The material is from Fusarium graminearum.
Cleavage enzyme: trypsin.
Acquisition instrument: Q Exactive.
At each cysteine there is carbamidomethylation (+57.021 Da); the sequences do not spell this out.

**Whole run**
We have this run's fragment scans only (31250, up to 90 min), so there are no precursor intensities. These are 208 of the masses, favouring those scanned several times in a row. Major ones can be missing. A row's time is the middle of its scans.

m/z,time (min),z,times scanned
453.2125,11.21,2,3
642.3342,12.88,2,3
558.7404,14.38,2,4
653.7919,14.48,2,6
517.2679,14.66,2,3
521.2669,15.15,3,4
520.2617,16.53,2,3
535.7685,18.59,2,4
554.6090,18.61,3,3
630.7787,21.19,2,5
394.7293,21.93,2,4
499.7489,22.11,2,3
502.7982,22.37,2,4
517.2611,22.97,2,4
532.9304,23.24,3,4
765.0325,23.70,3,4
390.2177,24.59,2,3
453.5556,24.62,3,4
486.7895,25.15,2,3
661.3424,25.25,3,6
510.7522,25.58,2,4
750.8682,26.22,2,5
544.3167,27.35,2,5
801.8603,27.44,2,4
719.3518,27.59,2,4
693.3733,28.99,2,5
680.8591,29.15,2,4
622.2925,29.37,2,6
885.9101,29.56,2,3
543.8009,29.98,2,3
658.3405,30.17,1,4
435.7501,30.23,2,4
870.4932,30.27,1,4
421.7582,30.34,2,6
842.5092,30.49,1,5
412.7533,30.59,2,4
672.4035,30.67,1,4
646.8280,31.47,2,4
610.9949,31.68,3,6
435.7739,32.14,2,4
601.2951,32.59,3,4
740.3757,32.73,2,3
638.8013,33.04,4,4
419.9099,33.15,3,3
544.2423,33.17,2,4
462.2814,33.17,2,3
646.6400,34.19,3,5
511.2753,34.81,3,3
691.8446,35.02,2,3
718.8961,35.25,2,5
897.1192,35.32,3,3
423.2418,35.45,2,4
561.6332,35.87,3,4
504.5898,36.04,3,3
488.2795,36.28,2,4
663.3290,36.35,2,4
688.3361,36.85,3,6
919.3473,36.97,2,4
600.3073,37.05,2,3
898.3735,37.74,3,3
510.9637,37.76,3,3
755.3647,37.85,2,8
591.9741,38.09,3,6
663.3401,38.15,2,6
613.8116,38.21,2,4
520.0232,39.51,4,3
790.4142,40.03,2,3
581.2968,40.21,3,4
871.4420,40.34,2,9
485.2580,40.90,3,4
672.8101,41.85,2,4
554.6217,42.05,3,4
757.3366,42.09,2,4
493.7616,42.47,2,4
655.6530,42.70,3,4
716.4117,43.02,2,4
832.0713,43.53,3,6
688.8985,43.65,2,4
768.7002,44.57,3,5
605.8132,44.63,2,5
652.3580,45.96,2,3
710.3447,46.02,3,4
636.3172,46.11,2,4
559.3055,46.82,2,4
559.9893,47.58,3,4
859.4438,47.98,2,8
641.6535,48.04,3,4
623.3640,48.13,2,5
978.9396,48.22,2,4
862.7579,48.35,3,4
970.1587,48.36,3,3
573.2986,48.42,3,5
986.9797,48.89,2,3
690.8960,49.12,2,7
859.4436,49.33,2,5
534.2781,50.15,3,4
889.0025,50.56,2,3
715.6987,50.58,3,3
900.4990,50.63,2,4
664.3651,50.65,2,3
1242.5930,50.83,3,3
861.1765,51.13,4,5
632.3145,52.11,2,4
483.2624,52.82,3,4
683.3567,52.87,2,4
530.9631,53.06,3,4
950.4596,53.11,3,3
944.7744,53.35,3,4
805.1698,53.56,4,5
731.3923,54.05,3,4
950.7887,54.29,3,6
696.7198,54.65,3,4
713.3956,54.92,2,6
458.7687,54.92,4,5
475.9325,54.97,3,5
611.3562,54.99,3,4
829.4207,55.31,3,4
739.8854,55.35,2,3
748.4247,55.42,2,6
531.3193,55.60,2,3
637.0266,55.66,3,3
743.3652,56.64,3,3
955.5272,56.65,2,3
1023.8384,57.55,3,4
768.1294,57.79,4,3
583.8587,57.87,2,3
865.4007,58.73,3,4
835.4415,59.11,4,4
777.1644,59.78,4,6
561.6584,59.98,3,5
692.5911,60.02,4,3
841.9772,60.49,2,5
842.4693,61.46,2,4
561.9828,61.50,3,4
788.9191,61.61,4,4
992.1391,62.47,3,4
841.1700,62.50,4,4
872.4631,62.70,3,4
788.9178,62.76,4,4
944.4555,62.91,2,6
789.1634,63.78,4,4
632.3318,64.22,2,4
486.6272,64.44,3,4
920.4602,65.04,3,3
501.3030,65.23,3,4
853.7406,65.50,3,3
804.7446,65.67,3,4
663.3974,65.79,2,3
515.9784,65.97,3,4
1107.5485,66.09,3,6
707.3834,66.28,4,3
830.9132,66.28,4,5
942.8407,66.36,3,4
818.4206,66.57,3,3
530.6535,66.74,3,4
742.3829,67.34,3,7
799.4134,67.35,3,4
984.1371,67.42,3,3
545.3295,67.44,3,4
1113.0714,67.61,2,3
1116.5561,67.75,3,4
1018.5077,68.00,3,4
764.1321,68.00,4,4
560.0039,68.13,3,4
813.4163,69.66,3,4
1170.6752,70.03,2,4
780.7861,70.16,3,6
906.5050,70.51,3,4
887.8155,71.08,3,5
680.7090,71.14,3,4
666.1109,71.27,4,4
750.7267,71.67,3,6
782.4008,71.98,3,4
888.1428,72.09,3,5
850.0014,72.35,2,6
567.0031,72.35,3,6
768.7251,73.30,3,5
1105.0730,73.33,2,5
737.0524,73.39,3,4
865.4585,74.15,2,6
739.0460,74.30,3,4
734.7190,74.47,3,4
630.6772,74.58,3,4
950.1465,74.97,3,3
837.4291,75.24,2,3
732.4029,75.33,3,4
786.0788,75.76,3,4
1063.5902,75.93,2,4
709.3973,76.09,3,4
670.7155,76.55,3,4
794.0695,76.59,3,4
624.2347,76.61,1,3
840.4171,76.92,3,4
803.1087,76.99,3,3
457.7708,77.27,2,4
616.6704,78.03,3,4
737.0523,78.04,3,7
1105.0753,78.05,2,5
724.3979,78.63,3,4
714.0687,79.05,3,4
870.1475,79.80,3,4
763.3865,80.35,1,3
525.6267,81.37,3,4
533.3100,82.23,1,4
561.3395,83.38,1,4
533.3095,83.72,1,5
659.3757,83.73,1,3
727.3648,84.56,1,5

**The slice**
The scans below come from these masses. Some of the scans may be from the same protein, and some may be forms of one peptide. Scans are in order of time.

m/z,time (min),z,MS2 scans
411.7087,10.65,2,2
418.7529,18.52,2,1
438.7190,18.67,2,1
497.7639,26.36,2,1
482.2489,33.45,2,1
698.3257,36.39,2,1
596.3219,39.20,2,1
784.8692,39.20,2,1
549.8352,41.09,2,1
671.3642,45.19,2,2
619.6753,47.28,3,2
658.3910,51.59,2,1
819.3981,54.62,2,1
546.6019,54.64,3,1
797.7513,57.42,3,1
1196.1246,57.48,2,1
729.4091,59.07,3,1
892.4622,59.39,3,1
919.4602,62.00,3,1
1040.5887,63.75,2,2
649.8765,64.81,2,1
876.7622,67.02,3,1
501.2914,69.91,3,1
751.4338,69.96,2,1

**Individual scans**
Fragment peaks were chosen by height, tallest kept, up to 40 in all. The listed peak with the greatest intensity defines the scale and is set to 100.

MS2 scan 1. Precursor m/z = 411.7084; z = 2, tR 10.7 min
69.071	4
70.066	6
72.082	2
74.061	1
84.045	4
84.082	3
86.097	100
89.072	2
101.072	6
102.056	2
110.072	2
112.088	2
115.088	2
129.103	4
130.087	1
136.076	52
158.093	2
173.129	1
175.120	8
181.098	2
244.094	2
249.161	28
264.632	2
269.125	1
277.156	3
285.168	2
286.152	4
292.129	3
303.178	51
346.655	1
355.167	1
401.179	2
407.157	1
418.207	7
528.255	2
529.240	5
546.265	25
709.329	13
Sequence: SGFDIQR
Assignment confidence: weak, 55%
Alternative assignments: something unlisted [weak, 45%]
Interpreted peaks: 175.120 -> y(1), 303.178 -> y(2), 292.129 -> b(3), 407.157 -> b(4), 158.093 -> y(1)-NH3, 285.168 -> y(2)-H2O, 286.152 -> y(2)-NH3, 84.045 -> immonium Q-NH3, 86.097 -> immonium L/I, 101.072 -> immonium Q, 112.088 -> immonium R-NH3

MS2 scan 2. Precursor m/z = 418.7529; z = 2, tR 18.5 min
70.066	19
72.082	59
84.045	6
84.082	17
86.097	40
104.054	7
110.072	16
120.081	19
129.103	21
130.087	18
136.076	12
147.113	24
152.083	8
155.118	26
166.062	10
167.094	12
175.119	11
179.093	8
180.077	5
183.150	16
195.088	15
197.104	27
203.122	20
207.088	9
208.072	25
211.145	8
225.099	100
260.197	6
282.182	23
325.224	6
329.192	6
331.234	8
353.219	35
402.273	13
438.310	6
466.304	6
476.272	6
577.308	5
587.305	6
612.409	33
Sequence: SHPIAALK
Assignment confidence: very strong, 99%
Alternative assignments: nothing close
Interpreted peaks: 147.113 -> y(1), 260.197 -> y(2), 331.234 -> y(3), 402.273 -> y(4), 612.409 -> y(6), 225.099 -> b(2), 577.308 -> b(6), 129.103 -> y(1)-H2O, 130.087 -> y(1)-NH3, 207.088 -> b(2)-H2O, 197.104 -> a(2), 183.150 -> internal-PI-CO, 211.145 -> internal-PI, 282.182 -> internal-PIA, 353.219 -> internal-PIAA, 466.304 -> internal-PIAAL, 70.066 -> immonium P, 84.082 -> immonium K-NH3, 86.097 -> immonium L/I, 110.072 -> immonium H

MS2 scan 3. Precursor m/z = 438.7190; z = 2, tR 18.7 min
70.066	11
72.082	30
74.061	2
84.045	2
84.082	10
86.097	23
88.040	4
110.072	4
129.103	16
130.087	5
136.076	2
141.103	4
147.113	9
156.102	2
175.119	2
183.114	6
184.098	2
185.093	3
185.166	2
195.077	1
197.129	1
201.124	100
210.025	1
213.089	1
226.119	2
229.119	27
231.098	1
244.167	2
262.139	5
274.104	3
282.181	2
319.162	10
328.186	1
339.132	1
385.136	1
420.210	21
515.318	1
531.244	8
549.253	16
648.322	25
Sequence: DLVETGDK
Assignment confidence: very strong, 99%
Alternative assignments: nothing close
Interpreted peaks: 147.113 -> y(1), 262.139 -> y(2), 319.162 -> y(3), 420.210 -> y(4), 549.253 -> y(5), 648.322 -> y(6), 229.119 -> b(2), 328.186 -> b(3), 129.103 -> y(1)-H2O, 130.087 -> y(1)-NH3, 531.244 -> y(5)-H2O, 88.040 -> a(1), 201.124 -> a(2), 213.089 -> internal-ET-H2O, 231.098 -> internal-ET, 274.104 -> internal-TGD, 72.082 -> immonium V, 74.061 -> immonium T, 84.045 -> immonium E-H2O, 84.082 -> immonium K-NH3, 86.097 -> immonium L/I

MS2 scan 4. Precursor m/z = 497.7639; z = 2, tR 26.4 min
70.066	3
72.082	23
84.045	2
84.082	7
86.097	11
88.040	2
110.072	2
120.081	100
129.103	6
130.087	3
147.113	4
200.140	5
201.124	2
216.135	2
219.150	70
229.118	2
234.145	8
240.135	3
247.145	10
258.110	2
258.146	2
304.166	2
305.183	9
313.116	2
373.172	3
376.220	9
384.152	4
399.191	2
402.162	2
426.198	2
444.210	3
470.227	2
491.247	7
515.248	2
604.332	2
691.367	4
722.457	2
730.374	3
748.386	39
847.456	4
Sequence: FVGSIDAASK
Assignment confidence: very strong, 99%
Alternative assignments: nothing close
Interpreted peaks: 147.113 -> y(1), 234.145 -> y(2), 305.183 -> y(3), 376.220 -> y(4), 491.247 -> y(5), 604.332 -> y(6), 691.367 -> y(7), 748.386 -> y(8), 847.456 -> y(9), 247.145 -> b(2), 304.166 -> b(3), 129.103 -> y(1)-H2O, 130.087 -> y(1)-NH3, 216.135 -> y(2)-H2O, 730.374 -> y(8)-H2O, 219.150 -> a(2), 201.124 -> internal-SI, 229.118 -> internal-ID, 240.135 -> internal-GSI-H2O, 258.110 -> internal-DAA, 258.146 -> internal-GSI, 373.172 -> internal-GSID, 72.082 -> immonium V, 84.082 -> immonium K-NH3, 86.097 -> immonium L/I, 88.040 -> immonium D, 120.081 -> immonium F

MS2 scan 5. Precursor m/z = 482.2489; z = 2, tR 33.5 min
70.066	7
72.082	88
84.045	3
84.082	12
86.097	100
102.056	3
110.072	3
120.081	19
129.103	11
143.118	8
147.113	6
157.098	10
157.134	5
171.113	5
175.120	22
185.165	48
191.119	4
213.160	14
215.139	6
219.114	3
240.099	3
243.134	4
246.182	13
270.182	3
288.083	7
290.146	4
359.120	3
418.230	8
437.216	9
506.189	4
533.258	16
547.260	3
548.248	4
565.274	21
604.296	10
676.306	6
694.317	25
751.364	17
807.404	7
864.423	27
Sequence: VGLEQFDR
Assignment confidence: very strong, 99%
Alternative assignments: nothing close
Interpreted peaks: 175.120 -> y(1), 290.146 -> y(2), 437.216 -> y(3), 565.274 -> y(4), 694.317 -> y(5), 807.404 -> y(6), 864.423 -> y(7), 157.098 -> b(2), 270.182 -> b(3), 547.260 -> y(4)-H2O, 548.248 -> y(4)-NH3, 676.306 -> y(5)-H2O, 129.103 -> a(2), 143.118 -> internal-GL-CO, 171.113 -> internal-GL, 215.139 -> internal-LE-CO, 243.134 -> internal-LE, 72.082 -> immonium V, 84.045 -> immonium E-H2O, 86.097 -> immonium L/I, 102.056 -> immonium E, 120.081 -> immonium F

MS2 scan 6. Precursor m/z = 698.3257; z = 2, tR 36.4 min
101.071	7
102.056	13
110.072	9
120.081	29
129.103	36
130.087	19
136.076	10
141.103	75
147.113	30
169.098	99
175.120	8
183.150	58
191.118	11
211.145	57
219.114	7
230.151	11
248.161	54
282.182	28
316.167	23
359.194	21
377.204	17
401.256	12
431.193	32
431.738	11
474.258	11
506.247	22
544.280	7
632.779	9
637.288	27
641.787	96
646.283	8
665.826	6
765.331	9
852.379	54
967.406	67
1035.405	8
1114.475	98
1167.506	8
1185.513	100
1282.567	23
Sequence: LPAFDSQMEETK
Assignment confidence: very strong, 99%
Alternative assignments: nothing close
Interpreted peaks: 147.113 -> y(1), 248.161 -> y(2), 377.204 -> y(3), 506.247 -> y(4), 637.288 -> y(5), 852.379 -> y(7), 967.406 -> y(8), 1114.475 -> y(9), 1185.513 -> y(10), 1282.567 -> y(11), 641.787 -> y(11)++, 211.145 -> b(2), 282.182 -> b(3), 544.280 -> b(5), 129.103 -> y(1)-H2O, 130.087 -> y(1)-NH3, 230.151 -> y(2)-H2O, 359.194 -> y(3)-H2O, 1167.506 -> y(10)-H2O, 632.779 -> y(11)-H2O++, 183.150 -> a(2), 141.103 -> internal-PA-CO, 169.098 -> internal-PA, 191.118 -> internal-AF-CO, 219.114 -> internal-AF, 316.167 -> internal-PAF, 431.193 -> internal-PAFD, 646.283 -> internal-PAFDSQ, 101.071 -> immonium Q, 102.056 -> immonium E, 120.081 -> immonium F

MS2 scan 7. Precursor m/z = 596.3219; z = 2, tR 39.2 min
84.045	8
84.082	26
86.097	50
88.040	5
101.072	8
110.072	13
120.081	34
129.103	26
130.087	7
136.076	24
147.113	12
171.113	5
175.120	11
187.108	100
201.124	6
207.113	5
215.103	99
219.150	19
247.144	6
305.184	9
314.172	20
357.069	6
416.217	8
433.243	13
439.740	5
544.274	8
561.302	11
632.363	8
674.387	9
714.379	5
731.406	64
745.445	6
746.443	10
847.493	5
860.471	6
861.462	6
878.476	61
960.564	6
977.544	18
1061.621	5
Sequence: DVVFGLQQGTK
Assignment confidence: very strong, 99%
Alternative assignments: nothing close
Interpreted peaks: 147.113 -> y(1), 305.184 -> y(3), 433.243 -> y(4), 561.302 -> y(5), 674.387 -> y(6), 731.406 -> y(7), 878.476 -> y(8), 439.740 -> y(8)++, 977.544 -> y(9), 215.103 -> b(2), 314.172 -> b(3), 129.103 -> y(1)-H2O, 130.087 -> y(1)-NH3, 416.217 -> y(4)-NH3, 544.274 -> y(5)-NH3, 714.379 -> y(7)-NH3, 860.471 -> y(8)-H2O, 88.040 -> a(1), 187.108 -> a(2), 171.113 -> internal-GL, 219.150 -> internal-VF-CO, 247.144 -> internal-VF, 84.045 -> immonium Q-NH3, 84.082 -> immonium K-NH3, 86.097 -> immonium L/I, 101.072 -> immonium Q, 120.081 -> immonium F

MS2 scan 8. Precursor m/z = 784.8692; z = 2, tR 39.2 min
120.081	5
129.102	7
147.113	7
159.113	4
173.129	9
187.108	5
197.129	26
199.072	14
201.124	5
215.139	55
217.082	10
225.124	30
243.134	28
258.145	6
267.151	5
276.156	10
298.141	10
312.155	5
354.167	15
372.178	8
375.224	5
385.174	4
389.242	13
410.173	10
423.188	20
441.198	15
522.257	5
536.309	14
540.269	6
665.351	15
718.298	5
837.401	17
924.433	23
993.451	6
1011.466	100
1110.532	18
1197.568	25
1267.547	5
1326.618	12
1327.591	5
Sequence: ELESVSSGDEFLEK
Assignment confidence: very strong, 99%
Alternative assignments: nothing close
Interpreted peaks: 147.113 -> y(1), 276.156 -> y(2), 389.242 -> y(3), 536.309 -> y(4), 665.351 -> y(5), 837.401 -> y(7), 924.433 -> y(8), 1011.466 -> y(9), 1110.532 -> y(10), 1197.568 -> y(11), 1326.618 -> y(12), 243.134 -> b(2), 372.178 -> b(3), 129.102 -> y(1)-H2O, 258.145 -> y(2)-H2O, 993.451 -> y(9)-H2O, 225.124 -> b(2)-H2O, 354.167 -> b(3)-H2O, 441.198 -> b(4)-H2O, 540.269 -> b(5)-H2O, 215.139 -> a(2), 159.113 -> internal-SV-CO, 187.108 -> internal-SV, 199.072 -> internal-ES-H2O, 217.082 -> internal-ES, 120.081 -> immonium F

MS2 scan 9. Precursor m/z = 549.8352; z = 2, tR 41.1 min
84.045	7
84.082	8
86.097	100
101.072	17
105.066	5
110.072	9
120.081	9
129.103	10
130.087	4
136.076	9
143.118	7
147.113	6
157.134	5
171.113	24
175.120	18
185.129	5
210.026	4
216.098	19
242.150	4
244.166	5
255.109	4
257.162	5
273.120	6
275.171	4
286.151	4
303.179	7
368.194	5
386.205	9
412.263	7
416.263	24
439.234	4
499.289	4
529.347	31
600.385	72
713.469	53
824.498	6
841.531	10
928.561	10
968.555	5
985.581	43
Sequence: IGSQLAILQR
Assignment confidence: very strong, 99%
Alternative assignments: nothing close
Interpreted peaks: 175.120 -> y(1), 303.179 -> y(2), 416.263 -> y(3), 529.347 -> y(4), 600.385 -> y(5), 713.469 -> y(6), 841.531 -> y(7), 928.561 -> y(8), 985.581 -> y(9), 171.113 -> b(2), 386.205 -> b(4), 499.289 -> b(5), 286.151 -> y(2)-NH3, 824.498 -> y(7)-NH3, 968.555 -> y(9)-NH3, 368.194 -> b(4)-H2O, 143.118 -> a(2), 157.134 -> internal-LA-CO, 185.129 -> internal-LA, 216.098 -> internal-SQ, 242.150 -> internal-QL, 255.109 -> internal-GSQ-H2O, 273.120 -> internal-GSQ, 84.045 -> immonium Q-NH3, 86.097 -> immonium L/I, 101.072 -> immonium Q

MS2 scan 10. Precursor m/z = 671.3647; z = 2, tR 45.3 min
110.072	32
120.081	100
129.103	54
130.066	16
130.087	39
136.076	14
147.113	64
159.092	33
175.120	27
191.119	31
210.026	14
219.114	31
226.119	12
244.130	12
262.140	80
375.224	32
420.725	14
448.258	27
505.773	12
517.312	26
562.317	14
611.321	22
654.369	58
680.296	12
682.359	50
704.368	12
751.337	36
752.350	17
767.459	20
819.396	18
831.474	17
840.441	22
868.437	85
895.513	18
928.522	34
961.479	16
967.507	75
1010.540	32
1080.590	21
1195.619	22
Sequence: AFIDQLHSLAAR
Assignment confidence: very strong, 99%
Alternative assignments: nothing close
Interpreted peaks: 175.120 -> y(1), 517.312 -> y(5), 654.369 -> y(6), 767.459 -> y(7), 895.513 -> y(8), 448.258 -> y(8)++, 1010.540 -> y(9), 505.773 -> y(9)++, 562.317 -> y(10)++, 219.114 -> b(2), 375.224 -> y(7)-H2O++, 191.119 -> a(2), 110.072 -> immonium H, 120.081 -> immonium F

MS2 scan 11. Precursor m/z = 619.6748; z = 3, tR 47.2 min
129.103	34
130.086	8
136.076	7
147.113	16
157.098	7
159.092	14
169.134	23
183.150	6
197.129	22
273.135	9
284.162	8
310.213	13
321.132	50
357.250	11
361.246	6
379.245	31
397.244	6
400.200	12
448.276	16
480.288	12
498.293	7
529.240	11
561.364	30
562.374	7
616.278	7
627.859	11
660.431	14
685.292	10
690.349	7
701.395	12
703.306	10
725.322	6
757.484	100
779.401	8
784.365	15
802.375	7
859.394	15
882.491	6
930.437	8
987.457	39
Sequence: VYHESSVGAGLPVISTLK
Assignment confidence: very strong, 99%
Alternative assignments: nothing close
Interpreted peaks: 147.113 -> y(1), 361.246 -> y(3), 448.276 -> y(4), 561.364 -> y(5), 660.431 -> y(6), 757.484 -> y(7), 379.245 -> y(7)++, 400.200 -> b(3), 529.240 -> b(4), 616.278 -> b(5), 703.306 -> b(6), 802.375 -> b(7), 859.394 -> b(8), 930.437 -> b(9), 987.457 -> b(10), 129.103 -> y(1)-H2O, 130.086 -> y(1)-NH3, 685.292 -> b(6)-H2O, 784.365 -> b(7)-H2O, 157.098 -> internal-VG, 169.134 -> internal-PV-CO, 197.129 -> internal-PV, 310.213 -> internal-LPV, 397.244 -> internal-PVIS, 498.293 -> internal-PVIST, 136.076 -> immonium Y

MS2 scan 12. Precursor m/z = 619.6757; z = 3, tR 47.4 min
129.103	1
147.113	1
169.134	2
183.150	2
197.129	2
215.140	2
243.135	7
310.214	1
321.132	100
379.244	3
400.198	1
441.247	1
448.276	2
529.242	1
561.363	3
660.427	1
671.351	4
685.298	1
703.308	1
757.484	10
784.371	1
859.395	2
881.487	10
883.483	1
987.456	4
The same precursor as scan 11 and at about the same time. The peaks in common include that scan's b(8), b(10), y(1), y(4), y(5), y(6), y(7) and y(7)++.
Sequence: VYHESSVGAGLPVISTLK
Assignment confidence: very strong, 99%
Alternative assignments: nothing close
Interpreted peaks: 147.113 -> y(1), 448.276 -> y(4), 561.363 -> y(5), 660.427 -> y(6), 757.484 -> y(7), 379.244 -> y(7)++, 400.198 -> b(3), 529.242 -> b(4), 703.308 -> b(6), 859.395 -> b(8), 987.456 -> b(10), 129.103 -> y(1)-H2O, 685.298 -> b(6)-H2O, 784.371 -> b(7)-H2O

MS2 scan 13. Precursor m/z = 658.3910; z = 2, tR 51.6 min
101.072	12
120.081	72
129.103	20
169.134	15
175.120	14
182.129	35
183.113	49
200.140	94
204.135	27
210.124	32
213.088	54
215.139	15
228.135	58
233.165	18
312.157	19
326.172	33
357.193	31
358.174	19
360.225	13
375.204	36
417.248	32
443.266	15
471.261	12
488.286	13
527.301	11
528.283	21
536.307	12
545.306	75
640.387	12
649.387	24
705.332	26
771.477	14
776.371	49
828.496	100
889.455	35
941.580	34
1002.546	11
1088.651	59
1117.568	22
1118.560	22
Sequence: QVFIGIIGAGGVGK
Assignment confidence: very strong, 99%
Alternative assignments: nothing close
Interpreted peaks: 204.135 -> y(2), 360.225 -> y(4), 417.248 -> y(5), 941.580 -> y(11), 1088.651 -> y(12), 228.135 -> b(2), 375.204 -> b(3), 488.286 -> b(4), 545.306 -> b(5), 771.477 -> b(7), 828.496 -> b(8), 129.103 -> y(1)-H2O, 210.124 -> b(2)-H2O, 357.193 -> b(3)-H2O, 358.174 -> b(3)-NH3, 471.261 -> b(4)-NH3, 527.301 -> b(5)-H2O, 528.283 -> b(5)-NH3, 640.387 -> b(6)-H2O, 101.072 -> a(1), 200.140 -> a(2), 649.387 -> precursor-H2O++, 120.081 -> immonium F
Probable second peptide in the scan: VPDILASWQER (2+, m/z 657.35): 175.120 -> y(1), 312.157 -> b(3), 705.332 -> y(5), 776.371 -> y(6), 889.455 -> y(7), 1002.546 -> y(8), 1117.568 -> y(9)

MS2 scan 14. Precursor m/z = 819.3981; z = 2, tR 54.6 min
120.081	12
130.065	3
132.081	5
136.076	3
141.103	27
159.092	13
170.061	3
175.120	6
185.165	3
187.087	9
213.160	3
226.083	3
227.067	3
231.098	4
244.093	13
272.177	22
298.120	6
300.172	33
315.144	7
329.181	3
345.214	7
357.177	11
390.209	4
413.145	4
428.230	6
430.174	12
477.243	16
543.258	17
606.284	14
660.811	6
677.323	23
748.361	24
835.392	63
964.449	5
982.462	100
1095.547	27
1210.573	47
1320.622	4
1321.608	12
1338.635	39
Sequence: LWQDIFSAAESSGAR
Assignment confidence: very strong, 99%
Alternative assignments: nothing close
Interpreted peaks: 175.120 -> y(1), 390.209 -> y(4), 477.243 -> y(5), 606.284 -> y(6), 677.323 -> y(7), 748.361 -> y(8), 835.392 -> y(9), 982.462 -> y(10), 1095.547 -> y(11), 1210.573 -> y(12), 1338.635 -> y(13), 300.172 -> b(2), 428.230 -> b(3), 543.258 -> b(4), 964.449 -> y(10)-H2O, 1320.622 -> y(13)-H2O, 1321.608 -> y(13)-NH3, 660.811 -> y(13)-H2O++, 272.177 -> a(2), 244.093 -> internal-QD, 315.144 -> internal-WQ, 357.177 -> internal-QDI, 430.174 -> internal-WQD, 120.081 -> immonium F, 159.092 -> immonium W

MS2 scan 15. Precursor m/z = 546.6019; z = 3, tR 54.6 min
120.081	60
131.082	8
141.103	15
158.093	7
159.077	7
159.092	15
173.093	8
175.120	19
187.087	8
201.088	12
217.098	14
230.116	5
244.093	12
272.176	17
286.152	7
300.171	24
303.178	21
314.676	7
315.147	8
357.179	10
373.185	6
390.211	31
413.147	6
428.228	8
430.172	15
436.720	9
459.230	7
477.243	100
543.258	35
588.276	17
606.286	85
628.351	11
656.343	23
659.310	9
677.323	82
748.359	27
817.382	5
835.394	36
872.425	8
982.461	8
The same neutral mass as scan 14, in a different charge state and at about the same time. Shared peaks include scan 14's y(1), y(4), y(5), y(6), y(7), y(8), y(9) and y(10).
Sequence: LWQDIFSAAESSGAR
Assignment confidence: very strong, 99%
Alternative assignments: nothing close
Interpreted peaks: 175.120 -> y(1), 303.178 -> y(3), 390.211 -> y(4), 477.243 -> y(5), 606.286 -> y(6), 677.323 -> y(7), 748.359 -> y(8), 835.394 -> y(9), 982.461 -> y(10), 300.171 -> b(2), 428.228 -> b(3), 543.258 -> b(4), 656.343 -> b(5), 158.093 -> y(1)-NH3, 286.152 -> y(3)-NH3, 373.185 -> y(4)-NH3, 459.230 -> y(5)-H2O, 588.276 -> y(6)-H2O, 659.310 -> y(7)-H2O, 817.382 -> y(9)-H2O, 872.425 -> b(7)-H2O, 272.176 -> a(2), 628.351 -> a(5), 131.082 -> internal-SA-CO, 159.077 -> internal-SA, 173.093 -> internal-AE-CO, 201.088 -> internal-AE, 230.116 -> internal-SAA, 244.093 -> internal-QD, 315.147 -> internal-WQ, 357.179 -> internal-QDI, 430.172 -> internal-WQD, 120.081 -> immonium F, 159.092 -> immonium W

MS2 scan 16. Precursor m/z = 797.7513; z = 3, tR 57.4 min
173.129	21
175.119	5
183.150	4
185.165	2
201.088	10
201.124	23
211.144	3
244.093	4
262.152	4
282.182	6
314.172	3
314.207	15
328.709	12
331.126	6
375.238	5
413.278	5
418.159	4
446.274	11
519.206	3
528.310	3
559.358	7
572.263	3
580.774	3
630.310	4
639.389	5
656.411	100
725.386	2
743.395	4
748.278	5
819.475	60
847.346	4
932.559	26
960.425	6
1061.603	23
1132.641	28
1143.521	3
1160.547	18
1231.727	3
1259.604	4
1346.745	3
Sequence: TVLVDNTSSQDVAELYPLALSR
Assignment confidence: very strong, 99%
Alternative assignments: nothing close
Interpreted peaks: 175.119 -> y(1), 262.152 -> y(2), 375.238 -> y(3), 446.274 -> y(4), 559.358 -> y(5), 656.411 -> y(6), 328.709 -> y(6)++, 819.475 -> y(7), 932.559 -> y(8), 1061.603 -> y(9), 1132.641 -> y(10), 1346.745 -> y(12), 201.124 -> b(2), 314.207 -> b(3), 413.278 -> b(4), 528.310 -> b(5), 743.395 -> b(7), 1160.547 -> b(11), 1259.604 -> b(12), 639.389 -> y(6)-NH3, 725.386 -> b(7)-H2O, 1143.521 -> b(11)-NH3, 173.129 -> a(2), 183.150 -> internal-PL-CO, 201.088 -> internal-AE, 211.144 -> internal-PL, 244.093 -> internal-QD, 282.182 -> internal-PLA, 314.172 -> internal-AEL, 331.126 -> internal-DNT, 418.159 -> internal-DNTS

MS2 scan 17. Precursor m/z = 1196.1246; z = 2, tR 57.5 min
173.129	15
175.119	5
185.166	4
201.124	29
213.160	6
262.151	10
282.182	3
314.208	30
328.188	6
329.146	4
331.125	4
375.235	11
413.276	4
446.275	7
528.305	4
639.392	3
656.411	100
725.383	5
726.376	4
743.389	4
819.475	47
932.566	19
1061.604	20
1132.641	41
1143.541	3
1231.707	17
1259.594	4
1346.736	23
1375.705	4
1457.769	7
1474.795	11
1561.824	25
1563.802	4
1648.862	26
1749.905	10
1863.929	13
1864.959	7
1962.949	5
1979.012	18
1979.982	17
Same neutral mass as scan 16, in a different charge state and at about the same time. Shared peaks include that scan's y(3), y(4), y(6), y(7), y(8), y(9), y(10) and y(12).
Sequence: TVLVDNTSSQDVAELYPLALSR
Assignment confidence: very strong, 99%
Alternative assignments: nothing close
Interpreted peaks: 175.119 -> y(1), 262.151 -> y(2), 375.235 -> y(3), 446.275 -> y(4), 656.411 -> y(6), 819.475 -> y(7), 932.566 -> y(8), 1061.604 -> y(9), 1132.641 -> y(10), 1231.707 -> y(11), 1346.736 -> y(12), 1474.795 -> y(13), 1561.824 -> y(14), 1648.862 -> y(15), 1749.905 -> y(16), 201.124 -> b(2), 314.208 -> b(3), 413.276 -> b(4), 528.305 -> b(5), 743.389 -> b(7), 1457.769 -> y(13)-NH3, 725.383 -> b(7)-H2O, 726.376 -> b(7)-NH3, 173.129 -> a(2), 185.166 -> internal-VL-CO, 213.160 -> internal-VL, 282.182 -> internal-PLA, 328.188 -> internal-LVD, 329.146 -> internal-VDN, 331.125 -> internal-DNT

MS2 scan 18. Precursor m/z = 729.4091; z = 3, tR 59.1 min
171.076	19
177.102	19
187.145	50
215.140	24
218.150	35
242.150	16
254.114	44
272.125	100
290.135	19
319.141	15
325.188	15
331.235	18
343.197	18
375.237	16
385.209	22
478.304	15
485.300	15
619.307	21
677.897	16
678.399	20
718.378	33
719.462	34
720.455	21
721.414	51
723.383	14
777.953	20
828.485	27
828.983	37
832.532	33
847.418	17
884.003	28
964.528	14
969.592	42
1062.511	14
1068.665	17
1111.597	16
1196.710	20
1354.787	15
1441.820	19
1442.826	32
Sequence: STTLQTISGTGAVHLGALFLAK
Assignment confidence: very strong, 99%
Alternative assignments: nothing close
Interpreted peaks: 218.150 -> y(2), 331.235 -> y(3), 478.304 -> y(4), 832.532 -> y(8), 969.592 -> y(9), 485.300 -> y(9)++, 1068.665 -> y(10), 1196.710 -> y(12), 1354.787 -> y(14), 677.897 -> y(14)++, 1441.820 -> y(15), 721.414 -> y(15)++, 777.953 -> y(16)++, 828.485 -> y(17)++, 290.135 -> b(3), 884.003 -> y(18)-NH3++, 171.076 -> b(2)-H2O, 272.125 -> b(3)-H2O, 385.209 -> b(4)-H2O, 187.145 -> internal-TL-CO, 215.140 -> internal-TL, 242.150 -> internal-LQ, 325.188 -> internal-TLQ-H2O, 343.197 -> internal-TLQ, 678.399 -> y(14)++ isotope, 828.983 -> y(17)++ isotope, 1442.826 -> y(15) isotope

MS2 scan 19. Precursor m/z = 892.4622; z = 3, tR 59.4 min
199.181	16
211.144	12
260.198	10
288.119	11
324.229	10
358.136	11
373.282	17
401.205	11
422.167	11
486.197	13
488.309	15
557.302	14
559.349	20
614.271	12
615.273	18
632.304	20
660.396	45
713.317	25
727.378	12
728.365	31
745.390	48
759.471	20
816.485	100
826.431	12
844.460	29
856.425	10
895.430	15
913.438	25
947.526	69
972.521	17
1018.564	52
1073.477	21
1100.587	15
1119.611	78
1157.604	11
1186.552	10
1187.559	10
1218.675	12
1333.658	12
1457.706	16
Sequence: YGSNPLIVQGAGAGGDVTAMGVTADLIK
Assignment confidence: very strong, 99%
Alternative assignments: nothing close
Interpreted peaks: 260.198 -> y(2), 373.282 -> y(3), 488.309 -> y(4), 559.349 -> y(5), 660.396 -> y(6), 759.471 -> y(7), 816.485 -> y(8), 947.526 -> y(9), 1018.564 -> y(10), 1119.611 -> y(11), 1218.675 -> y(12), 422.167 -> b(4), 632.304 -> b(6), 745.390 -> b(7), 844.460 -> b(8), 972.521 -> b(9), 1100.587 -> b(11), 1157.604 -> b(12), 1457.706 -> b(16), 615.273 -> b(6)-NH3, 727.378 -> b(7)-H2O, 728.365 -> b(7)-NH3, 211.144 -> internal-PL, 288.119 -> internal-TAD, 324.229 -> internal-PLI, 401.205 -> internal-TADL

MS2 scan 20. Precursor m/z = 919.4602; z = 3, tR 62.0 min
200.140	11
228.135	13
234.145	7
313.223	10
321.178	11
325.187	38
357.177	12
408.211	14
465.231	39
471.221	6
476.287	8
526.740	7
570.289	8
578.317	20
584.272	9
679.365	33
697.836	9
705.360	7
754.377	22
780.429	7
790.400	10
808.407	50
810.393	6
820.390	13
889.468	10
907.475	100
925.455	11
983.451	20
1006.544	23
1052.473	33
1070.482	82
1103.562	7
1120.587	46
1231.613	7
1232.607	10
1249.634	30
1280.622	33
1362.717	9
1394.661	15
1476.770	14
Sequence: KAIYNDDYSPINLENVVETLGSSSK
Assignment confidence: very strong, 99%
Alternative assignments: nothing close
Interpreted peaks: 234.145 -> y(2), 321.178 -> y(3), 408.211 -> y(4), 465.231 -> y(5), 578.317 -> y(6), 679.365 -> y(7), 808.407 -> y(8), 907.475 -> y(9), 1006.544 -> y(10), 1120.587 -> y(11), 1249.634 -> y(12), 1362.717 -> y(13), 1476.770 -> y(14), 200.140 -> b(2), 313.223 -> b(3), 476.287 -> b(4), 705.360 -> b(6), 820.390 -> b(7), 983.451 -> b(8), 1070.482 -> b(9), 584.272 -> b(10)++, 1280.622 -> b(11), 1394.661 -> b(12), 697.836 -> b(12)++, 754.377 -> b(13)++, 925.455 -> b(16)++, 790.400 -> y(8)-H2O, 889.468 -> y(9)-H2O, 1103.562 -> y(11)-NH3, 1231.613 -> y(12)-H2O, 1232.607 -> y(12)-NH3, 1052.473 -> b(9)-H2O, 526.740 -> b(9)-H2O++, 810.393 -> b(14)-NH3++, 228.135 -> internal-IN, 325.187 -> internal-PIN, 357.177 -> internal-NLE, 471.221 -> internal-NLEN

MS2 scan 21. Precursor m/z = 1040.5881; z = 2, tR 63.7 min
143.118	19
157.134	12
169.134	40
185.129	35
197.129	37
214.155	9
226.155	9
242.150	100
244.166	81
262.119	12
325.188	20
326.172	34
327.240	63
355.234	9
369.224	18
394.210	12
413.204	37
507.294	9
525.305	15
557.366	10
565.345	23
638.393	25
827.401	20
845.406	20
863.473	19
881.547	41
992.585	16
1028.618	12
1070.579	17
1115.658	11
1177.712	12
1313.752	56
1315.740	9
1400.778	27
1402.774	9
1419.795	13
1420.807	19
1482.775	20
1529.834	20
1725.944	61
Sequence: LAGIPVESPTSFPVQSLIPK
Assignment confidence: very strong, 99%
Alternative assignments: nothing close
Interpreted peaks: 244.166 -> y(2), 557.366 -> y(5), 881.547 -> y(8), 1028.618 -> y(9), 1115.658 -> y(10), 1313.752 -> y(12), 1400.778 -> y(13), 1529.834 -> y(14), 1725.944 -> y(16), 863.473 -> y(16)++, 185.129 -> b(2), 242.150 -> b(3), 355.234 -> b(4), 226.155 -> y(2)-H2O, 157.134 -> a(2), 214.155 -> a(3), 327.240 -> a(4), 169.134 -> internal-PV-CO, 197.129 -> internal-PV, 325.188 -> internal-PVQ, 326.172 -> internal-PVE, 413.204 -> internal-PVES, 525.305 -> internal-PVQSL, 638.393 -> internal-PVQSLI

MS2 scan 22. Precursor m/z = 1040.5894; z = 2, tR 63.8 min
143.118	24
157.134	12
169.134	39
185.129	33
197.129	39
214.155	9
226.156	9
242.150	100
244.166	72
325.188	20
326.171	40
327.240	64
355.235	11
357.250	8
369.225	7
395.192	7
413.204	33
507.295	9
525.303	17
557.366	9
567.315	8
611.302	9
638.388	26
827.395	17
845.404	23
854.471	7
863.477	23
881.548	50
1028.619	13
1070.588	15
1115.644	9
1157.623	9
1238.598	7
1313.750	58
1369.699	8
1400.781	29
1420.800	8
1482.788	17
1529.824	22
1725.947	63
The same precursor as scan 21 and at about the same time. Shared peaks include that scan's y(8), y(9), y(10), y(12), y(13), y(14), y(16) and y(16)++.
Sequence: LAGIPVESPTSFPVQSLIPK
Assignment confidence: very strong, 99%
Alternative assignments: nothing close
Interpreted peaks: 244.166 -> y(2), 357.250 -> y(3), 557.366 -> y(5), 881.548 -> y(8), 1028.619 -> y(9), 1115.644 -> y(10), 1313.750 -> y(12), 1400.781 -> y(13), 1529.824 -> y(14), 1725.947 -> y(16), 863.477 -> y(16)++, 185.129 -> b(2), 242.150 -> b(3), 355.235 -> b(4), 226.156 -> y(2)-H2O, 854.471 -> y(16)-H2O++, 157.134 -> a(2), 214.155 -> a(3), 327.240 -> a(4), 169.134 -> internal-PV-CO, 197.129 -> internal-PV, 325.188 -> internal-PVQ, 326.171 -> internal-PVE, 413.204 -> internal-PVES, 525.303 -> internal-PVQSL, 611.302 -> internal-PVESPT, 638.388 -> internal-PVQSLI

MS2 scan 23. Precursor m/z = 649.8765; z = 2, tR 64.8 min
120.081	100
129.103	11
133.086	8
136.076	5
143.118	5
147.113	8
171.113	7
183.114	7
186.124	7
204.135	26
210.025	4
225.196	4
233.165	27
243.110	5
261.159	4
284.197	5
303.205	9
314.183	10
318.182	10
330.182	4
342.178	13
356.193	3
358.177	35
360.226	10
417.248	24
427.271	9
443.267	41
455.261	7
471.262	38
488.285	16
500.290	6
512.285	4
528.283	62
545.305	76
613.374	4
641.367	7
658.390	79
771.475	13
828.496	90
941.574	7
Relative to scan 13, this peptide measures about 17.03 Da lighter. Shared peaks include scan 13's y(2), y(4), y(5) and y(11). Shifted by that mass: scan 13's b(3) to 358.177, b(4) to 471.262, b(5) to 528.283.
Sequence: [-17.0265]-QVFIGIIGAGGVGK
Assignment confidence: very strong, 99%
Alternative assignments: nothing close
Interpreted peaks: 147.113 -> y(1), 204.135 -> y(2), 303.205 -> y(3), 360.226 -> y(4), 417.248 -> y(5), 488.285 -> y(6), 545.305 -> y(7), 658.390 -> y(8), 771.475 -> y(9), 828.496 -> y(10), 941.574 -> y(11), 358.177 -> b(3), 471.262 -> b(4), 528.283 -> b(5), 641.367 -> b(6), 129.103 -> y(1)-H2O, 186.124 -> y(2)-H2O, 183.114 -> a(2), 330.182 -> a(3), 443.267 -> a(4), 500.290 -> a(5), 613.374 -> a(6), 143.118 -> internal-IG-CO, 171.113 -> internal-IG, 233.165 -> internal-FI-CO, 243.110 -> internal-GAGG, 261.159 -> internal-FI, 284.197 -> internal-IGI, 318.182 -> internal-FIG, 120.081 -> immonium F

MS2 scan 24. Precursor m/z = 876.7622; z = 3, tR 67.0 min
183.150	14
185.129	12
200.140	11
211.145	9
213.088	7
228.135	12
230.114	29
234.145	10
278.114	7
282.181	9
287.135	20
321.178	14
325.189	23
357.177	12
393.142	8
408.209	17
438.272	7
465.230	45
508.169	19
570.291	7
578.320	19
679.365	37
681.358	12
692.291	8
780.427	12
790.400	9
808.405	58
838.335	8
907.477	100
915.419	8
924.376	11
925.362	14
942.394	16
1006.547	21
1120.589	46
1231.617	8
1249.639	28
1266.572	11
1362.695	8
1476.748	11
Relative to scan 20, the neutral mass is about 128.09 Da lighter. Recurring here: that scan's y(7), y(8), y(9), y(10), y(11), y(12), y(13) and y(14). Moved by the same mass: that scan's b(3) to 185.129 (b(2) here), b(7) to 692.291 (b(6) here), b(9) to 942.394 (b(8) here), b(12) to 1266.572 (b(11) here).
Sequence: AIYNDDYSPINLENVVETLGSSSK
Assignment confidence: very strong, 99%
Alternative assignments: nothing close
Interpreted peaks: 234.145 -> y(2), 321.178 -> y(3), 408.209 -> y(4), 465.230 -> y(5), 578.320 -> y(6), 679.365 -> y(7), 808.405 -> y(8), 907.477 -> y(9), 1006.547 -> y(10), 1120.589 -> y(11), 1249.639 -> y(12), 1362.695 -> y(13), 1476.748 -> y(14), 185.129 -> b(2), 692.291 -> b(6), 942.394 -> b(8), 1266.572 -> b(11), 790.400 -> y(8)-H2O, 1231.617 -> y(12)-H2O, 838.335 -> b(7)-NH3, 924.376 -> b(8)-H2O, 925.362 -> b(8)-NH3, 183.150 -> internal-PI-CO, 200.140 -> internal-IN-CO, 211.145 -> internal-PI, 228.135 -> internal-IN, 278.114 -> internal-YN, 325.189 -> internal-PIN, 357.177 -> internal-NLE, 393.142 -> internal-YND, 438.272 -> internal-PINL, 508.169 -> internal-YNDD, 681.358 -> internal-PINLEN

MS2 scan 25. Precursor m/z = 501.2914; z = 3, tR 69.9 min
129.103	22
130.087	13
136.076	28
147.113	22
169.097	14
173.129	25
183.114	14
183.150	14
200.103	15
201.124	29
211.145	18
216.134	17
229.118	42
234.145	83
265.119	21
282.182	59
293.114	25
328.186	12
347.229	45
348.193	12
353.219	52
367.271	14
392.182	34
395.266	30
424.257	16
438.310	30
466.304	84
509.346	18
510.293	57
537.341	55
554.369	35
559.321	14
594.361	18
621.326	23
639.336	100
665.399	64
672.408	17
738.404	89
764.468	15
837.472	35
Sequence: APLALAQVVEYLSK
Assignment confidence: very strong, 98%
Alternative assignments: nothing close
Interpreted peaks: 147.113 -> y(1), 234.145 -> y(2), 347.229 -> y(3), 510.293 -> y(4), 639.336 -> y(5), 738.404 -> y(6), 837.472 -> y(7), 169.097 -> b(2), 282.182 -> b(3), 353.219 -> b(4), 466.304 -> b(5), 537.341 -> b(6), 665.399 -> b(7), 764.468 -> b(8), 129.103 -> y(1)-H2O, 130.087 -> y(1)-NH3, 216.134 -> y(2)-H2O, 621.326 -> y(5)-H2O, 438.310 -> a(5), 509.346 -> a(6), 173.129 -> internal-LS-CO, 183.114 -> internal-LS-H2O, 183.150 -> internal-PL-CO, 200.103 -> internal-AQ, 201.124 -> internal-LS, 211.145 -> internal-PL, 229.118 -> internal-VE, 265.119 -> internal-EY-CO, 293.114 -> internal-EY, 328.186 -> internal-VVE, 392.182 -> internal-VEY, 395.266 -> internal-PLAL, 594.361 -> internal-PLALAQ, 136.076 -> immonium Y

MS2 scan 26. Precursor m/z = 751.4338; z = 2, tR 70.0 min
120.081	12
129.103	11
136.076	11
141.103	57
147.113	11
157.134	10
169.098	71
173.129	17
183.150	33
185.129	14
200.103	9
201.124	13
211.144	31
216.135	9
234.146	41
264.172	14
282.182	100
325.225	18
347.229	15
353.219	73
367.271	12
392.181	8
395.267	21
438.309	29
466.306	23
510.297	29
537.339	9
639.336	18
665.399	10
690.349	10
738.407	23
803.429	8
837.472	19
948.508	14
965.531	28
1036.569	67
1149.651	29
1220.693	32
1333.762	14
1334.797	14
The same neutral mass as scan 25, at another charge and at about the same time. The peaks in common include scan 25's b(7), y(1), y(2), y(3), y(4), y(5), y(6) and y(7).
Sequence: APLALAQVVEYLSK
Assignment confidence: very strong, 99%
Alternative assignments: nothing close
Interpreted peaks: 147.113 -> y(1), 234.146 -> y(2), 347.229 -> y(3), 510.297 -> y(4), 639.336 -> y(5), 738.407 -> y(6), 837.472 -> y(7), 965.531 -> y(8), 1036.569 -> y(9), 1149.651 -> y(10), 1220.693 -> y(11), 1333.762 -> y(12), 169.098 -> b(2), 282.182 -> b(3), 353.219 -> b(4), 466.306 -> b(5), 537.339 -> b(6), 665.399 -> b(7), 129.103 -> y(1)-H2O, 216.135 -> y(2)-H2O, 948.508 -> y(8)-NH3, 264.172 -> b(3)-H2O, 141.103 -> a(2), 325.225 -> a(4), 438.309 -> a(5), 157.134 -> internal-LA-CO, 173.129 -> internal-LS-CO, 183.150 -> internal-PL-CO, 185.129 -> internal-LA, 200.103 -> internal-AQ, 201.124 -> internal-LS, 211.144 -> internal-PL, 392.181 -> internal-VEY, 395.267 -> internal-PLAL, 136.076 -> immonium Y

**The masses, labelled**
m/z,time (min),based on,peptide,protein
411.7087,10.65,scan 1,SGFDIQR (uncertain),"General negative regulator of transcription subunit 1 (A0A2H3G6M7), if the peptide is right"
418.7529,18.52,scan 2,SHPIAALK,Homoserine dehydrogenase (A0A2H3GQH8)
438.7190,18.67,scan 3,DLVETGDK,Homoserine dehydrogenase (A0A2H3GQH8)
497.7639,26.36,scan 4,FVGSIDAASK,Homoserine dehydrogenase (A0A2H3GQH8)
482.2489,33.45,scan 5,VGLEQFDR,Homoserine dehydrogenase (A0A2H3GQH8)
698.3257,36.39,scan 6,LPAFDSQMEETK,Homoserine dehydrogenase (A0A2H3GQH8)
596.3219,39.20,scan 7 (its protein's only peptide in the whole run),DVVFGLQQGTK,Charged multivesicular body protein 6 (A0A4U9F602) (rests on one peptide)
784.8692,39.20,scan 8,ELESVSSGDEFLEK,Homoserine dehydrogenase (A0A2H3GQH8)
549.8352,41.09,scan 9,IGSQLAILQR,Aspartate aminotransferase (A0A2H3FH62)
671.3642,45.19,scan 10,AFIDQLHSLAAR,Homoserine dehydrogenase (A0A2H3GQH8)
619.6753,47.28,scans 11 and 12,VYHESSVGAGLPVISTLK,Homoserine dehydrogenase (A0A2H3GQH8)
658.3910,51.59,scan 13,QVFIGIIGAGGVGK,Homoserine dehydrogenase (A0A2H3GQH8)
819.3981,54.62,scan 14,LWQDIFSAAESSGAR,Homoserine dehydrogenase (A0A2H3GQH8)
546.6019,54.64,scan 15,LWQDIFSAAESSGAR,Homoserine dehydrogenase (A0A2H3GQH8)
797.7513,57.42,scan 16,TVLVDNTSSQDVAELYPLALSR,Homoserine dehydrogenase (A0A2H3GQH8)
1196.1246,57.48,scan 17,TVLVDNTSSQDVAELYPLALSR,Homoserine dehydrogenase (A0A2H3GQH8)
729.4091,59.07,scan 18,STTLQTISGTGAVHLGALFLAK,Aspartate aminotransferase (A0A2H3FH62)
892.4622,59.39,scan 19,YGSNPLIVQGAGAGGDVTAMGVTADLIK,Homoserine dehydrogenase (A0A2H3GQH8)
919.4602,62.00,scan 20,KAIYNDDYSPINLENVVETLGSSSK,Homoserine dehydrogenase (A0A2H3GQH8)
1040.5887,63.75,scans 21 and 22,LAGIPVESPTSFPVQSLIPK,Homoserine dehydrogenase (A0A2H3GQH8)
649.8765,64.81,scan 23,[-17.0265]-QVFIGIIGAGGVGK,Homoserine dehydrogenase (A0A2H3GQH8)
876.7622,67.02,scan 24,AIYNDDYSPINLENVVETLGSSSK,Homoserine dehydrogenase (A0A2H3GQH8)
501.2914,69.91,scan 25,APLALAQVVEYLSK,Homoserine dehydrogenase (A0A2H3GQH8)
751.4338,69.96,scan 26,APLALAQVVEYLSK,Homoserine dehydrogenase (A0A2H3GQH8)

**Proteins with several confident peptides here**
- Scans 2, 3, 4, 5, 6, 8, 10, 11, 12, 13, 14, 15, 16, 17, 19, 20, 21, 22, 23, 24, 25 and 26: 16 peptides of Homoserine dehydrogenase (FUG_LOCUS306119, A0A2H3GQH8, Gibberella zeae). These scans cover residues 6-31, 47-85, 90-111, 129-169, 234-279, 291-300, 304-319 and 332-359 of its 365 residues.
- Scans 9 and 18: 2 peptides of Aspartate aminotransferase (FUG_LOCUS462781, A0A2H3FH62, Gibberella zeae). These scans cover residues 155-176 and 337-346 of its 466 residues.